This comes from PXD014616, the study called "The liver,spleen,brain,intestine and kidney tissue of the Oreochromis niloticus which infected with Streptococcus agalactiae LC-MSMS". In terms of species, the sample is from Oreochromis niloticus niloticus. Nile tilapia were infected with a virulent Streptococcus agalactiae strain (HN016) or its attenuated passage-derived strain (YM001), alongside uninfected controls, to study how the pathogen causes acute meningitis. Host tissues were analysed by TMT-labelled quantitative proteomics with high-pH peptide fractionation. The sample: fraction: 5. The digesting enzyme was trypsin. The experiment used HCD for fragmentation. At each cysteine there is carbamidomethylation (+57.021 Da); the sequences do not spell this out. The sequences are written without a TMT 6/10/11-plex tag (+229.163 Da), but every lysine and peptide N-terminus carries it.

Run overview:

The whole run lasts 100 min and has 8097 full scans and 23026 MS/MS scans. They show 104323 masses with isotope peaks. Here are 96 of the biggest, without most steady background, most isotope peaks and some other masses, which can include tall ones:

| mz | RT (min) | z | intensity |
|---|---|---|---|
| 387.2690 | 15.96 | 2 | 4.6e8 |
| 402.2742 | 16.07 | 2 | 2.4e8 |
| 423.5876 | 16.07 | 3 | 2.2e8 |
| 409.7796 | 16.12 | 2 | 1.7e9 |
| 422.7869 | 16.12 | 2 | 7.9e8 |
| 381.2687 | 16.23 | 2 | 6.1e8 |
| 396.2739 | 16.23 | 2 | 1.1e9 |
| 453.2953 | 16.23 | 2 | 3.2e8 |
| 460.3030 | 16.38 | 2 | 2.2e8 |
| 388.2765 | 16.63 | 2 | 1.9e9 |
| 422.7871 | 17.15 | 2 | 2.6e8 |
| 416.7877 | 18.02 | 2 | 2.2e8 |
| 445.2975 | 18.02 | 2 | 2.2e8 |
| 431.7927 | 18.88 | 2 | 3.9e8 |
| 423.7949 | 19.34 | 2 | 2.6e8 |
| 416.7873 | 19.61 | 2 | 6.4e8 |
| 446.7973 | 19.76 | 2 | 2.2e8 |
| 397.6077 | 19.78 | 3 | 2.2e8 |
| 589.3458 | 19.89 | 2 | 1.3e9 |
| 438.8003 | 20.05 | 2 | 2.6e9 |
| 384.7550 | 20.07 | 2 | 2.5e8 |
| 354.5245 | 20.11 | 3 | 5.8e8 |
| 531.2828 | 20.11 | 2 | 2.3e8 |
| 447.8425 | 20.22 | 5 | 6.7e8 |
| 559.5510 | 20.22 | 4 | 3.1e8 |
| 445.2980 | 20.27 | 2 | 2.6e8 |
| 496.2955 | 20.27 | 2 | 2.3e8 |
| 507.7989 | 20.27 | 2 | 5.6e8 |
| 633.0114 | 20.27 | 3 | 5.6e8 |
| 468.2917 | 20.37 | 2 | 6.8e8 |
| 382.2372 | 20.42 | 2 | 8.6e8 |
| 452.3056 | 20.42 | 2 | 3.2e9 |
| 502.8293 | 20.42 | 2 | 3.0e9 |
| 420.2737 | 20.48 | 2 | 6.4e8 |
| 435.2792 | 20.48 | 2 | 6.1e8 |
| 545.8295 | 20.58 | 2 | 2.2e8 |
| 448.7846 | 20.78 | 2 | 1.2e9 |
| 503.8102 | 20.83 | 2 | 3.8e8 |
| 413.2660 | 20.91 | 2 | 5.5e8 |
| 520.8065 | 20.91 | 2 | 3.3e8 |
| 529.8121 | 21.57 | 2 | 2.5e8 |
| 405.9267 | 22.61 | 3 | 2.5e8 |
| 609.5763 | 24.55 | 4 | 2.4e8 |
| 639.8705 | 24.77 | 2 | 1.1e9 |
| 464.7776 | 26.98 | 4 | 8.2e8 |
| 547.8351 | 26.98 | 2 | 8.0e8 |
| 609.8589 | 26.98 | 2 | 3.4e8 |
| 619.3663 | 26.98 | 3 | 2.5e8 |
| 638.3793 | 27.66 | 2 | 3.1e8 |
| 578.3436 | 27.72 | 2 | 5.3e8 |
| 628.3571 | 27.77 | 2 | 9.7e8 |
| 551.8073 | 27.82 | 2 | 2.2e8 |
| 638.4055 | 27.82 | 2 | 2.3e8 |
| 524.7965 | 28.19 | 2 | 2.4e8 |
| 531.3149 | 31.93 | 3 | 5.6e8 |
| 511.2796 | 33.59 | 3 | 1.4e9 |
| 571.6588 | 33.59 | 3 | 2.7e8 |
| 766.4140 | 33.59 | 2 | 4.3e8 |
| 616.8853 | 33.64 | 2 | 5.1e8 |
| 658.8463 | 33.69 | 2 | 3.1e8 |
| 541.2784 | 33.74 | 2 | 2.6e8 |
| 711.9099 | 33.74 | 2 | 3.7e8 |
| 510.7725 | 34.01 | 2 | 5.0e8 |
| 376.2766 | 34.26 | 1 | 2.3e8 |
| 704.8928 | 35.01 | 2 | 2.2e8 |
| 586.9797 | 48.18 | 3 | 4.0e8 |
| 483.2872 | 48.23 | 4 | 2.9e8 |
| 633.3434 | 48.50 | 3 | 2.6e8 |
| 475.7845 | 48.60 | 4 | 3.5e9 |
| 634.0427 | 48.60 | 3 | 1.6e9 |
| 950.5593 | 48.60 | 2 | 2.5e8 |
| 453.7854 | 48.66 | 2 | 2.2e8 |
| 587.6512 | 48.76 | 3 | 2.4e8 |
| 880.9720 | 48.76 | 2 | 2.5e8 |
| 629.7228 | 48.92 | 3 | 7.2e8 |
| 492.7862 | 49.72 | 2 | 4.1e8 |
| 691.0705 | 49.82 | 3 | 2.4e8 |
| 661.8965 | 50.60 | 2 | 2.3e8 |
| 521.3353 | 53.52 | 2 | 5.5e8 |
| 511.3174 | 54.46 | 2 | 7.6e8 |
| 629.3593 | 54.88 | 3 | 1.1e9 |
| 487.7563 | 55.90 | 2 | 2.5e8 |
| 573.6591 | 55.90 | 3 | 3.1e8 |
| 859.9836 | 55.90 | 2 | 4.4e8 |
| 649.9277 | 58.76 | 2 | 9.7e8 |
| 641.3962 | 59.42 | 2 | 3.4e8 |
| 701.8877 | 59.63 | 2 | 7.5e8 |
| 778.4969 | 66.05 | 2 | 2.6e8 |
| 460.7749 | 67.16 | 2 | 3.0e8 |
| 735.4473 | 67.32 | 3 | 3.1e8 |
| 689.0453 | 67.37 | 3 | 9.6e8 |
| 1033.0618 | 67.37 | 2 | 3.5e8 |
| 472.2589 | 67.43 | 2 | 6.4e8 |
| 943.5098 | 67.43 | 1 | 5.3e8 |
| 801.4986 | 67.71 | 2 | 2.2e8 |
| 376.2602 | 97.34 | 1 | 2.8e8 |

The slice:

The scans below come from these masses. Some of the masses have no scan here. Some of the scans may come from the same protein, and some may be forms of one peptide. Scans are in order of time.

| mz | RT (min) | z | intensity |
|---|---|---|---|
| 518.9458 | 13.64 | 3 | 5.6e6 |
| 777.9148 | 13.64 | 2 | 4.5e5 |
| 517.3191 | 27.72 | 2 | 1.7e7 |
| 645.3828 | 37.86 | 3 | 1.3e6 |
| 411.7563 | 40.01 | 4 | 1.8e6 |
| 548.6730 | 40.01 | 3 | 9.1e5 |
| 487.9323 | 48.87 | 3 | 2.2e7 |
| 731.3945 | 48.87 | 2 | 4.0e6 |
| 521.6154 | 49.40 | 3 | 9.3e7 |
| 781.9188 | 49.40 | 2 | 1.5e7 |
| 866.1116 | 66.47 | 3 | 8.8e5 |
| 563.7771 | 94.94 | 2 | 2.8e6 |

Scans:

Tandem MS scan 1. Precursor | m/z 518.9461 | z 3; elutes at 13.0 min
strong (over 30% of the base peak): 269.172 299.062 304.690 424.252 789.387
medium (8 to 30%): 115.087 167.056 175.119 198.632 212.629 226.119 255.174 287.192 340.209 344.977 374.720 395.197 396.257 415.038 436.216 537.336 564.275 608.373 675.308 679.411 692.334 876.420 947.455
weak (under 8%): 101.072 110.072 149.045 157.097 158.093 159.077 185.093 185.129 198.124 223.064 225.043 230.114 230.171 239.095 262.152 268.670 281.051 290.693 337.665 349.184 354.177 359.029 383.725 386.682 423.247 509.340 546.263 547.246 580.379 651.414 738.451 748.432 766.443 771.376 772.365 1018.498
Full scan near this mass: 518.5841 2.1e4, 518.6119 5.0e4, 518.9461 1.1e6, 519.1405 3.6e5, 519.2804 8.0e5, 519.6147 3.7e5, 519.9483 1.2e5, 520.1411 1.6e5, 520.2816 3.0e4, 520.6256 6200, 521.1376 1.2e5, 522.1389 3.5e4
Rank 1: GHLAASPQQSSSR
Confidence: 0.99
Source protein: Myelin basic protein (mbpa, A0A669C4Z4)
Fragment assignments: [(101.072, "imm(Q)"), (110.072, "imm(H)"), (157.097, "int SP-CO"), (158.093, "y1-NH3"), (159.077, "int AS"), (175.119, "y1"), (185.093, "int SP"), (185.129, "int LA"), (198.124, "int PQ-CO"), (212.629, "b2(2+)"), (226.119, "int PQ"), (230.114, "int AAS"), (230.171, "tag ion"), (262.152, "y2"), (269.172, "b3(2+)"), (287.192, "b1"), (304.690, "b4(2+)"), (337.665, "y6-H2O(2+)"), (340.209, "b5(2+)"), (349.184, "y3"), (354.177, "int PQQ"), (374.720, "b6-H2O(2+)"), (383.725, "b6(2+)"), (386.682, "y7-NH3(2+)"), (395.197, "y7(2+)"), (396.257, "a2"), (423.247, "b7-H2O(2+)"), (424.252, "b2"), (436.216, "y4"), (509.340, "a3"), (537.336, "b3"), (546.263, "y5-H2O"), (547.246, "y5-NH3"), (564.275, "y5"), (580.379, "a4"), (608.373, "b4"), (651.414, "a5"), (675.308, "y6-NH3"), (679.411, "b5"), (692.334, "y6"), (738.451, "a6"), (748.432, "b6-H2O"), (766.443, "b6"), (771.376, "y7-H2O"), (772.365, "y7-NH3"), (789.387, "y7"), (876.420, "y8"), (947.455, "y9"), (1018.498, "y10")]

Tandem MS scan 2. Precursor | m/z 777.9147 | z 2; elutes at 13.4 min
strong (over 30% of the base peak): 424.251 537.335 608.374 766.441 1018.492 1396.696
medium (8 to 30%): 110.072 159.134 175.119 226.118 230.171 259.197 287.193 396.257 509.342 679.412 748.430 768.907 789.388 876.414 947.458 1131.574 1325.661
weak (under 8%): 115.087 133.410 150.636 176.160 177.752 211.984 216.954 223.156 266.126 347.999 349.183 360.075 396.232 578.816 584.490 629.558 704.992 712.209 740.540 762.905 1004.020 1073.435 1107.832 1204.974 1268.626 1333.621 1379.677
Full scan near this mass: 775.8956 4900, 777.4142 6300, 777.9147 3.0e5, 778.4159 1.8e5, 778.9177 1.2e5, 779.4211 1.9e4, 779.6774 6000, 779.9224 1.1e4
Same neutral mass as scan 1, at another charge and at about the same time. Shared peaks include scan 1's b5, b6, y1, y3, y7, y8, y9 and y10.
Rank 1: GHLAASPQQSSSR
Confidence: 0.99
Source protein: Myelin basic protein (mbpa, A0A669C4Z4)
Fragment assignments: [(110.072, "imm(H)"), (175.119, "y1"), (226.118, "int PQ"), (230.171, "tag ion"), (259.197, "a1"), (287.193, "b1"), (349.183, "y3"), (396.257, "a2"), (424.251, "b2"), (509.342, "a3"), (537.335, "b3"), (608.374, "b4"), (679.412, "b5"), (748.430, "b6-H2O"), (766.441, "b6"), (768.907, "p-H2O(2+)"), (789.388, "y7"), (876.414, "y8"), (947.458, "y9"), (1018.492, "y10"), (1131.574, "y11"), (1268.626, "y12")]

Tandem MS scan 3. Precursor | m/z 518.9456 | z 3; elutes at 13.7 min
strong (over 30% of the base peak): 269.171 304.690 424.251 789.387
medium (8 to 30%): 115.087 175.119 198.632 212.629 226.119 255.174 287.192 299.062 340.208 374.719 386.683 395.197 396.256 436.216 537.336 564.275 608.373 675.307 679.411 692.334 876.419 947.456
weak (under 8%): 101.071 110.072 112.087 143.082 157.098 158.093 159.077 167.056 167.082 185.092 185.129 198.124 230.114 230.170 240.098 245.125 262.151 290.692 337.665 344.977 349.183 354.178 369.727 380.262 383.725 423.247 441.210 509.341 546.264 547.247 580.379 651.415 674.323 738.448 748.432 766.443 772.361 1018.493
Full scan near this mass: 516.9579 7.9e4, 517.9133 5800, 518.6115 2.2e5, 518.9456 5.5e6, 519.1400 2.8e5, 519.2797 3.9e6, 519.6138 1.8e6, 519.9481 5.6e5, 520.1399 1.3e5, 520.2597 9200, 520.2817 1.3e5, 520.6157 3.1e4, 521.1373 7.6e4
The same neutral mass as scan 2, at another charge and at about the same time. Shared peaks include that scan's b5, b6, y1, y3, y7, y8, y9 and y10.
Rank 1: GHLAASPQQSSSR
Confidence: 0.99
Source protein: Myelin basic protein (mbpa, A0A669C4Z4)
Fragment assignments: [(101.071, "imm(Q)"), (110.072, "imm(H)"), (112.087, "imm(R-NH3)"), (115.087, "int AA-CO"), (143.082, "int AA"), (157.098, "int SP-CO"), (158.093, "y1-NH3"), (159.077, "int AS"), (167.082, "int SP-H2O"), (175.119, "y1"), (185.092, "int SP"), (185.129, "int LA"), (198.124, "int PQ-CO"), (212.629, "b2(2+)"), (226.119, "int PQ"), (230.114, "int AAS"), (230.170, "tag ion"), (245.125, "y2-NH3"), (262.151, "y2"), (269.171, "b3(2+)"), (287.192, "b1"), (304.690, "b4(2+)"), (337.665, "y6-H2O(2+)"), (340.208, "b5(2+)"), (349.183, "y3"), (354.178, "int PQQ"), (374.719, "b6-H2O(2+)"), (383.725, "b6(2+)"), (386.683, "y7-NH3(2+)"), (395.197, "y7(2+)"), (396.256, "a2"), (423.247, "b7-H2O(2+)"), (424.251, "b2"), (436.216, "y4"), (441.210, "int SPQQ"), (509.341, "a3"), (537.336, "b3"), (546.264, "y5-H2O"), (547.247, "y5-NH3"), (564.275, "y5"), (580.379, "a4"), (608.373, "b4"), (651.415, "a5"), (674.323, "y6-H2O"), (675.307, "y6-NH3"), (679.411, "b5"), (692.334, "y6"), (738.448, "a6"), (748.432, "b6-H2O"), (766.443, "b6"), (772.361, "y7-NH3"), (789.387, "y7"), (876.419, "y8"), (947.456, "y9"), (1018.493, "y10")]

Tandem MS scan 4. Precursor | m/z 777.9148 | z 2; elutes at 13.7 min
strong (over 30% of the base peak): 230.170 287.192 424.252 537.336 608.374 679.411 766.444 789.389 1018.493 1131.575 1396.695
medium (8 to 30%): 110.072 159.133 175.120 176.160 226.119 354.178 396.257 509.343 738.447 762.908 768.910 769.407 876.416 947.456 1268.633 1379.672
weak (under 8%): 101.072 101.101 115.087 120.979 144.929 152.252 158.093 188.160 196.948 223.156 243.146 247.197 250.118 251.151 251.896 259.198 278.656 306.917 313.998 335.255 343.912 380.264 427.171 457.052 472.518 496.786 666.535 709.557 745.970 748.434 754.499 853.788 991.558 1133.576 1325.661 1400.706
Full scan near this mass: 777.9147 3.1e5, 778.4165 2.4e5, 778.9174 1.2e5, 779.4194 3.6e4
Same neutral mass as scan 3, in a different charge state and at about the same time. Shared peaks include scan 3's b4, b5, b6, y1, y7, y8, y9 and y10.
Rank 1: GHLAASPQQSSSR
Confidence: 0.99
Source protein: Myelin basic protein (mbpa, A0A669C4Z4)
Fragment assignments: [(101.072, "imm(Q)"), (110.072, "imm(H)"), (158.093, "y1-NH3"), (175.120, "y1"), (223.156, "int HL-CO"), (226.119, "int PQ"), (230.170, "tag ion"), (251.151, "int HL"), (259.198, "a1"), (287.192, "b1"), (354.178, "int PQQ"), (396.257, "a2"), (424.252, "b2"), (509.343, "a3"), (537.336, "b3"), (608.374, "b4"), (679.411, "b5"), (738.447, "a6"), (748.434, "b6-H2O"), (766.444, "b6"), (768.910, "p-H2O(2+)"), (769.407, "p-NH3(2+)"), (789.389, "y7"), (876.416, "y8"), (947.456, "y9"), (991.558, "b8"), (1018.493, "y10"), (1131.575, "y11"), (1268.633, "y12")]

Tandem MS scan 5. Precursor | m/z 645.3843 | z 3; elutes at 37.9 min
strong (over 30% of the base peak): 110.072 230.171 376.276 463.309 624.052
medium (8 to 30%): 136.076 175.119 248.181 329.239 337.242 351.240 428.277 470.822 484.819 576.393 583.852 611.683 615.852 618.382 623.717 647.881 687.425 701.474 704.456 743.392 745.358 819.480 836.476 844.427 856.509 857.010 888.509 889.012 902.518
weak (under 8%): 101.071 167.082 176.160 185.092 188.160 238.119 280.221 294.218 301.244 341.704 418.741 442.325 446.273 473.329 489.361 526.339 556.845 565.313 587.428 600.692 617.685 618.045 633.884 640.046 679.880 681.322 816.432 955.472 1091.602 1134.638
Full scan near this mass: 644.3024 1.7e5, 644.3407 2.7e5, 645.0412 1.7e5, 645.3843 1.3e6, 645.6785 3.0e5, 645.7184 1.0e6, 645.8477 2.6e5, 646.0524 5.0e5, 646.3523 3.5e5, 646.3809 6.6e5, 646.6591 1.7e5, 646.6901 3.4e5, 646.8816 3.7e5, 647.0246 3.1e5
Rank 1: KNPGLM(ox)DQISK
Confidence: 0.99
Source protein: Myelin basic protein (mbpa, A0A669C4Z4)
Fragment assignments: [(101.071, "imm(Q)"), (230.171, "tag ion"), (294.218, "b1(2+)"), (351.240, "b2(2+)"), (376.276, "y1"), (428.277, "b4(2+)"), (463.309, "y2"), (484.819, "b5(2+)"), (576.393, "y3"), (587.428, "b1"), (615.852, "b7(2+)"), (624.052, "p-CH4SO(3+)"), (679.880, "b8(2+)"), (687.425, "y4-NH3"), (701.474, "b2"), (704.456, "y4"), (819.480, "y5"), (902.518, "y6-CH4SO")]

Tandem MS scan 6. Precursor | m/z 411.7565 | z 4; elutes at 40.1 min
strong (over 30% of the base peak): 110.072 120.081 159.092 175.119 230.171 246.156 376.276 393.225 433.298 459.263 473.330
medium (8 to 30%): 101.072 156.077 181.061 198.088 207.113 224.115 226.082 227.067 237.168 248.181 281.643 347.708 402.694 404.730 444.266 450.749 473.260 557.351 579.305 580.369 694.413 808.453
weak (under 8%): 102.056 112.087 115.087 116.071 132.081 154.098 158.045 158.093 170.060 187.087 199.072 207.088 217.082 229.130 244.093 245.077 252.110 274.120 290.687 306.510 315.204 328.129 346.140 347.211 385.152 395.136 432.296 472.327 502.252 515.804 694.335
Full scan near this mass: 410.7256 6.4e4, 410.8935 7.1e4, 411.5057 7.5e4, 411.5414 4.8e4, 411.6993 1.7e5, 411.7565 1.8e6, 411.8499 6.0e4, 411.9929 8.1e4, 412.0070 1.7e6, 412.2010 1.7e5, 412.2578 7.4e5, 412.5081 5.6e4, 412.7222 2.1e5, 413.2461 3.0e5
Rank 1: VDIHNHILPK
Confidence: 0.99
Source protein: 2-amino-3-carboxymuconate-6-semialdehyde decarboxylase (ACMSD, A0A669CAQ7)
Fragment assignments: [(110.072, "imm(H)"), (230.171, "tag ion"), (237.168, "y2(2+)"), (347.708, "b4(2+)"), (376.276, "y1"), (404.730, "b5(2+)"), (444.266, "b2"), (473.260, "b6(2+)"), (473.330, "y2"), (502.252, "int IHNH"), (557.351, "b3"), (694.413, "b4"), (808.453, "b5")]

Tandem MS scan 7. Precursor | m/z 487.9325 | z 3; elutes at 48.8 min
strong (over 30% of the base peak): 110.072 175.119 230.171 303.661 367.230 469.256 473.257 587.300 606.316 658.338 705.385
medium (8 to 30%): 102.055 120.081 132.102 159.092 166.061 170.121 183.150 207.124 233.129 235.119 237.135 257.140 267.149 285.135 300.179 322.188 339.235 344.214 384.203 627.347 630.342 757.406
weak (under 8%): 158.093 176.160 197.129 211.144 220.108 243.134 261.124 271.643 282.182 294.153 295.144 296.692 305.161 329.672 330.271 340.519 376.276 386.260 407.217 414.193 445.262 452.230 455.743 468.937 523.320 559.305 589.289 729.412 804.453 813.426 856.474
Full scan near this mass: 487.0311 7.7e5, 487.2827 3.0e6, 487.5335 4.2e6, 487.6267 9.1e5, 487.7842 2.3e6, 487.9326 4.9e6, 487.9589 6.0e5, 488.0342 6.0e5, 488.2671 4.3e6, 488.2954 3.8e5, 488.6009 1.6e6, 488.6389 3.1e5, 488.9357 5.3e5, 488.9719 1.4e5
Rank 1: NENAVVHFFR
Confidence: 0.99
Source protein: Myelin basic protein (mbpa, A0A669C4Z4)
Fragment assignments: [(102.055, "imm(E)"), (110.072, "imm(H)"), (120.081, "imm(F)"), (158.093, "y1-NH3"), (175.119, "y1"), (230.171, "tag ion"), (237.135, "int VH"), (257.140, "int HF-CO"), (267.149, "int FF-CO"), (285.135, "int HF"), (295.144, "int FF"), (303.661, "y4(2+)"), (305.161, "y2-NH3"), (322.188, "y2"), (344.214, "b1"), (384.203, "int VHF"), (445.262, "a2"), (452.230, "y3-NH3"), (469.256, "y3"), (473.257, "b2"), (559.305, "a3"), (587.300, "b3"), (589.289, "y4-NH3"), (606.316, "y4"), (630.342, "a4"), (658.338, "b4"), (705.385, "y5"), (729.412, "a5"), (757.406, "b5"), (804.453, "y6"), (856.474, "b6")]

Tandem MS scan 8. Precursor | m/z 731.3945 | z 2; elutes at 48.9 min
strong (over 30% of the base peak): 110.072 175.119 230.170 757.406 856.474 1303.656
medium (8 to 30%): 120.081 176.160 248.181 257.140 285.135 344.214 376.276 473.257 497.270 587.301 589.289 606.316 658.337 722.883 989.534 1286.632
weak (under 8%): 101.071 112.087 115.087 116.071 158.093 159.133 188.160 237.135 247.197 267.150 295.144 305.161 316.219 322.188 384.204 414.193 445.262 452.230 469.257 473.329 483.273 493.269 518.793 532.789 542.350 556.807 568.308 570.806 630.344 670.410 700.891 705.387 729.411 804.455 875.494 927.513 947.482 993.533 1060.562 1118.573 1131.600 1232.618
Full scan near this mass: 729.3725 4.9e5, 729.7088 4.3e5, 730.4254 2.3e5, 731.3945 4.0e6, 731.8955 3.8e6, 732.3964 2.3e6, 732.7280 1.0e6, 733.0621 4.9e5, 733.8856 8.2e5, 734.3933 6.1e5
The same neutral mass as scan 7, in a different charge state and at about the same time. The peaks in common include that scan's b5, b6, y1, y2, y3, y4, y5 and y6.
Rank 1: NENAVVHFFR
Confidence: 0.99
Source protein: Myelin basic protein (mbpa, A0A669C4Z4)
Fragment assignments: [(110.072, "imm(H)"), (112.087, "imm(R-NH3)"), (120.081, "imm(F)"), (158.093, "y1-NH3"), (175.119, "y1"), (230.170, "tag ion"), (237.135, "int VH"), (257.140, "int HF-CO"), (267.150, "int FF-CO"), (285.135, "int HF"), (295.144, "int FF"), (305.161, "y2-NH3"), (316.219, "a1"), (322.188, "y2"), (344.214, "b1"), (384.204, "int VHF"), (445.262, "a2"), (452.230, "y3-NH3"), (469.257, "y3"), (473.257, "b2"), (483.273, "int VVHF"), (497.270, "b7(2+)"), (570.806, "b8(2+)"), (587.301, "b3"), (589.289, "y4-NH3"), (606.316, "y4"), (630.344, "a4"), (658.337, "b4"), (705.387, "y5"), (722.883, "p-NH3(2+)"), (729.411, "a5"), (757.406, "b5"), (804.455, "y6"), (856.474, "b6"), (875.494, "y7"), (989.534, "y8"), (993.533, "b7"), (1118.573, "y9")]

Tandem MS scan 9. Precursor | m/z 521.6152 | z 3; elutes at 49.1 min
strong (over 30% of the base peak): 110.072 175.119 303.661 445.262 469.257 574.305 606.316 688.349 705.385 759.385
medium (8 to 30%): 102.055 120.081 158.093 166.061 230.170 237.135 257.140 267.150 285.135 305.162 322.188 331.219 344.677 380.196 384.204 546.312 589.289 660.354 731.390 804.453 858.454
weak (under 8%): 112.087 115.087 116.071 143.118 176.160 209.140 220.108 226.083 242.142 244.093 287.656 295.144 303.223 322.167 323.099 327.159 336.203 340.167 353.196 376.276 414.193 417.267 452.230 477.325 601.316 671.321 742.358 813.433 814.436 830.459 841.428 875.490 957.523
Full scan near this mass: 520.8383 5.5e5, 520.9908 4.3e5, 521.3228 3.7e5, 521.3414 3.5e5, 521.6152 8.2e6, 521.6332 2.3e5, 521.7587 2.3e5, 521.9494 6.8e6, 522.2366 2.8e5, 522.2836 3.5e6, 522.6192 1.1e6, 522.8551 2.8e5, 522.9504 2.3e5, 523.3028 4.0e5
Against scan 7, this peptide measures about 101.05 Da heavier. The peaks in common include that scan's y1, y2, y3, y4, y4(2+), y5 and y6. Shifted by that mass: scan 7's b1 to 445.262 (b2 here), b2 to 574.305 (b3 here), b3 to 688.349 (b4 here), b4 to 759.385 (b5 here), b5 to 858.454 (b6 here).
Rank 1: TNENAVVHFFR
Confidence: 0.99
Source protein: Myelin basic protein (mbpa, A0A669C4Z4)
Fragment assignments: [(102.055, "imm(E)"), (110.072, "imm(H)"), (112.087, "imm(R-NH3)"), (120.081, "imm(F)"), (158.093, "y1-NH3"), (175.119, "y1"), (209.140, "int VH-CO"), (226.083, "int NE-H2O"), (230.170, "tag ion"), (237.135, "int VH"), (244.093, "int NE"), (257.140, "int HF-CO"), (267.150, "int FF-CO"), (285.135, "int HF"), (295.144, "int FF"), (303.223, "a1"), (303.661, "y4(2+)"), (305.162, "y2-NH3"), (322.188, "y2"), (331.219, "b1"), (336.203, "int VVH"), (353.196, "y5(2+)"), (384.204, "int VHF"), (417.267, "a2"), (445.262, "b2"), (452.230, "y3-NH3"), (469.257, "y3"), (546.312, "a3"), (574.305, "b3"), (589.289, "y4-NH3"), (606.316, "y4"), (660.354, "a4"), (671.321, "b4-NH3"), (688.349, "b4"), (705.385, "y5"), (731.390, "a5"), (742.358, "b5-NH3"), (759.385, "b5"), (804.453, "y6"), (830.459, "a6"), (841.428, "b6-NH3"), (858.454, "b6"), (875.490, "y7"), (957.523, "b7")]

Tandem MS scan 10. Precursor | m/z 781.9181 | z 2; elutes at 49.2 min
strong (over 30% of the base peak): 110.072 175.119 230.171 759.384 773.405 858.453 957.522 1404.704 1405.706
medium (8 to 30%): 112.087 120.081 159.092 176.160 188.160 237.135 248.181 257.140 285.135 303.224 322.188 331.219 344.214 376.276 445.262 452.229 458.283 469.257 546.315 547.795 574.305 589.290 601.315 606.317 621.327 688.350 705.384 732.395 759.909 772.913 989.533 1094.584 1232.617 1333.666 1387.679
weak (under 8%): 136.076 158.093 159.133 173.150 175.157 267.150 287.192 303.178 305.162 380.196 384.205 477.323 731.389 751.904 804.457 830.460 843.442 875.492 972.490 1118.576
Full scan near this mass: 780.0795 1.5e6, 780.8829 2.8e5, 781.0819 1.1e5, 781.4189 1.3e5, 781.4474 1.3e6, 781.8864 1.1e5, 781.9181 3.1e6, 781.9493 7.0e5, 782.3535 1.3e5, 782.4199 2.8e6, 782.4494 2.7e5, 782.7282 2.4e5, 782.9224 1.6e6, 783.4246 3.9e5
Same neutral mass as scan 9, at another charge and at about the same time. Shared peaks include scan 9's b7, y1, y2, y3, y4, y5, y6 and y7.
Rank 1: TNENAVVHFFR
Confidence: 0.99
Source protein: Myelin basic protein (mbpa, A0A669C4Z4)
Fragment assignments: [(110.072, "imm(H)"), (112.087, "imm(R-NH3)"), (120.081, "imm(F)"), (158.093, "y1-NH3"), (175.119, "y1"), (230.171, "tag ion"), (237.135, "int VH"), (257.140, "int HF-CO"), (285.135, "int HF"), (303.224, "a1"), (305.162, "y2-NH3"), (322.188, "y2"), (331.219, "b1"), (384.205, "int VHF"), (445.262, "b2"), (452.229, "y3-NH3"), (469.257, "y3"), (546.315, "a3"), (547.795, "b8(2+)"), (574.305, "b3"), (589.290, "y4-NH3"), (606.317, "y4"), (621.327, "b9(2+)"), (688.350, "b4"), (705.384, "y5"), (731.389, "a5"), (759.384, "b5"), (772.913, "p-H2O(2+)"), (773.405, "p-NH3(2+)"), (804.457, "y6"), (830.460, "a6"), (858.453, "b6"), (875.492, "y7"), (957.522, "b7"), (989.533, "y8"), (1094.584, "b8"), (1118.576, "y9"), (1232.617, "y10")]

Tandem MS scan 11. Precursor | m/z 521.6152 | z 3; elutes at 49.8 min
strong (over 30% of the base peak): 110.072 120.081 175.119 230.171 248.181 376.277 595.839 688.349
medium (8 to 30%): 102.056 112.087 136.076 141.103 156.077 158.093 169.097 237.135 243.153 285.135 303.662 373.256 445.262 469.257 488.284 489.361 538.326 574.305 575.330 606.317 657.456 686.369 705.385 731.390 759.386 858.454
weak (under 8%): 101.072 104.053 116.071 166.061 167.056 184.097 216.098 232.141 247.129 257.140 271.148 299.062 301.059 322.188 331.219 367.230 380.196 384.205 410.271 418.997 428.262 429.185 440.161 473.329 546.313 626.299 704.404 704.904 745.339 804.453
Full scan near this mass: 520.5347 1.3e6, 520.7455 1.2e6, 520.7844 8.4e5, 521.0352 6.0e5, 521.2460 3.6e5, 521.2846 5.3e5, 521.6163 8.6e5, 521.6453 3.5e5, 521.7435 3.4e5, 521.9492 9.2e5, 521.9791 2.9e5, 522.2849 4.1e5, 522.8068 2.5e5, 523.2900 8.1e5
Same precursor as scan 9. Shared peaks include that scan's b6, y1, y2, y3, y4, y4(2+), y5 and y6.
Rank 1: TNENAVVHFFR
Confidence: 0.99
Source protein: Myelin basic protein (mbpa, A0A669C4Z4)
Fragment assignments: [(102.056, "imm(E)"), (110.072, "imm(H)"), (112.087, "imm(R-NH3)"), (120.081, "imm(F)"), (158.093, "y1-NH3"), (175.119, "y1"), (230.171, "tag ion"), (237.135, "int VH"), (257.140, "int HF-CO"), (285.135, "int HF"), (303.662, "y4(2+)"), (322.188, "y2"), (331.219, "b1"), (384.205, "int VHF"), (445.262, "b2"), (469.257, "y3"), (546.313, "a3"), (574.305, "b3"), (606.317, "y4"), (688.349, "b4"), (705.385, "y5"), (731.390, "a5"), (759.386, "b5"), (804.453, "y6"), (858.454, "b6")]

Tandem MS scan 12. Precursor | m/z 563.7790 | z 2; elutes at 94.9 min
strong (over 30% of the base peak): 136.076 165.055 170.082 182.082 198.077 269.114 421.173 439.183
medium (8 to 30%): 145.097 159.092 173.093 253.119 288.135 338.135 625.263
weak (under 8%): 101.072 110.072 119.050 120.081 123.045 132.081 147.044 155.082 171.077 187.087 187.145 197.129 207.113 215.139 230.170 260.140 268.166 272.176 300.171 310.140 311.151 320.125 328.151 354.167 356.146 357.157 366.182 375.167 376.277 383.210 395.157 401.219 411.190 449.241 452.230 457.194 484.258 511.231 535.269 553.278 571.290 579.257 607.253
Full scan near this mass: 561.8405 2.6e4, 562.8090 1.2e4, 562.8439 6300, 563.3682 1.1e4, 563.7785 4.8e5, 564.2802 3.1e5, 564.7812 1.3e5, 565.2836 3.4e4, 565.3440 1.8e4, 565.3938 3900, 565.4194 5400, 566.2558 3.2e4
Rank 1: unknown

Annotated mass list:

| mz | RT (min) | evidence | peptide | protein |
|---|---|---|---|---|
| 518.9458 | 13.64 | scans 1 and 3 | GHLAASPQQSSSR | mbpa |
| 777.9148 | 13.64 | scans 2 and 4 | GHLAASPQQSSSR | mbpa |
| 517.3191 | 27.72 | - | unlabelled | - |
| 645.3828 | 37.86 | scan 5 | KNPGLM(ox)DQISK | mbpa |
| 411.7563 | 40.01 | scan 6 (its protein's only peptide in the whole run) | VDIHNHILPK | ACMSD (rests on one peptide) |
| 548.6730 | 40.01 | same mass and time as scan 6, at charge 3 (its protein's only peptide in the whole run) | VDIHNHILPK | ACMSD (rests on one peptide) |
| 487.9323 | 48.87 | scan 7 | NENAVVHFFR | mbpa |
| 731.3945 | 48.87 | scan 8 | NENAVVHFFR | mbpa |
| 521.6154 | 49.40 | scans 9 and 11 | TNENAVVHFFR | mbpa |
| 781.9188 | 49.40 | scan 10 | TNENAVVHFFR | mbpa |
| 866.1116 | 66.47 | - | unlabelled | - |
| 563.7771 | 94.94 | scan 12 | unlabelled | - |

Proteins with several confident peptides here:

- Scans 1, 2, 3, 4, 5, 7, 8, 9, 10 and 11: 4 peptides of Myelin basic protein (mbpa, A0A669C4Z4). These scans cover residues 19-29, 45-57 and 60-70 of its 196 residues.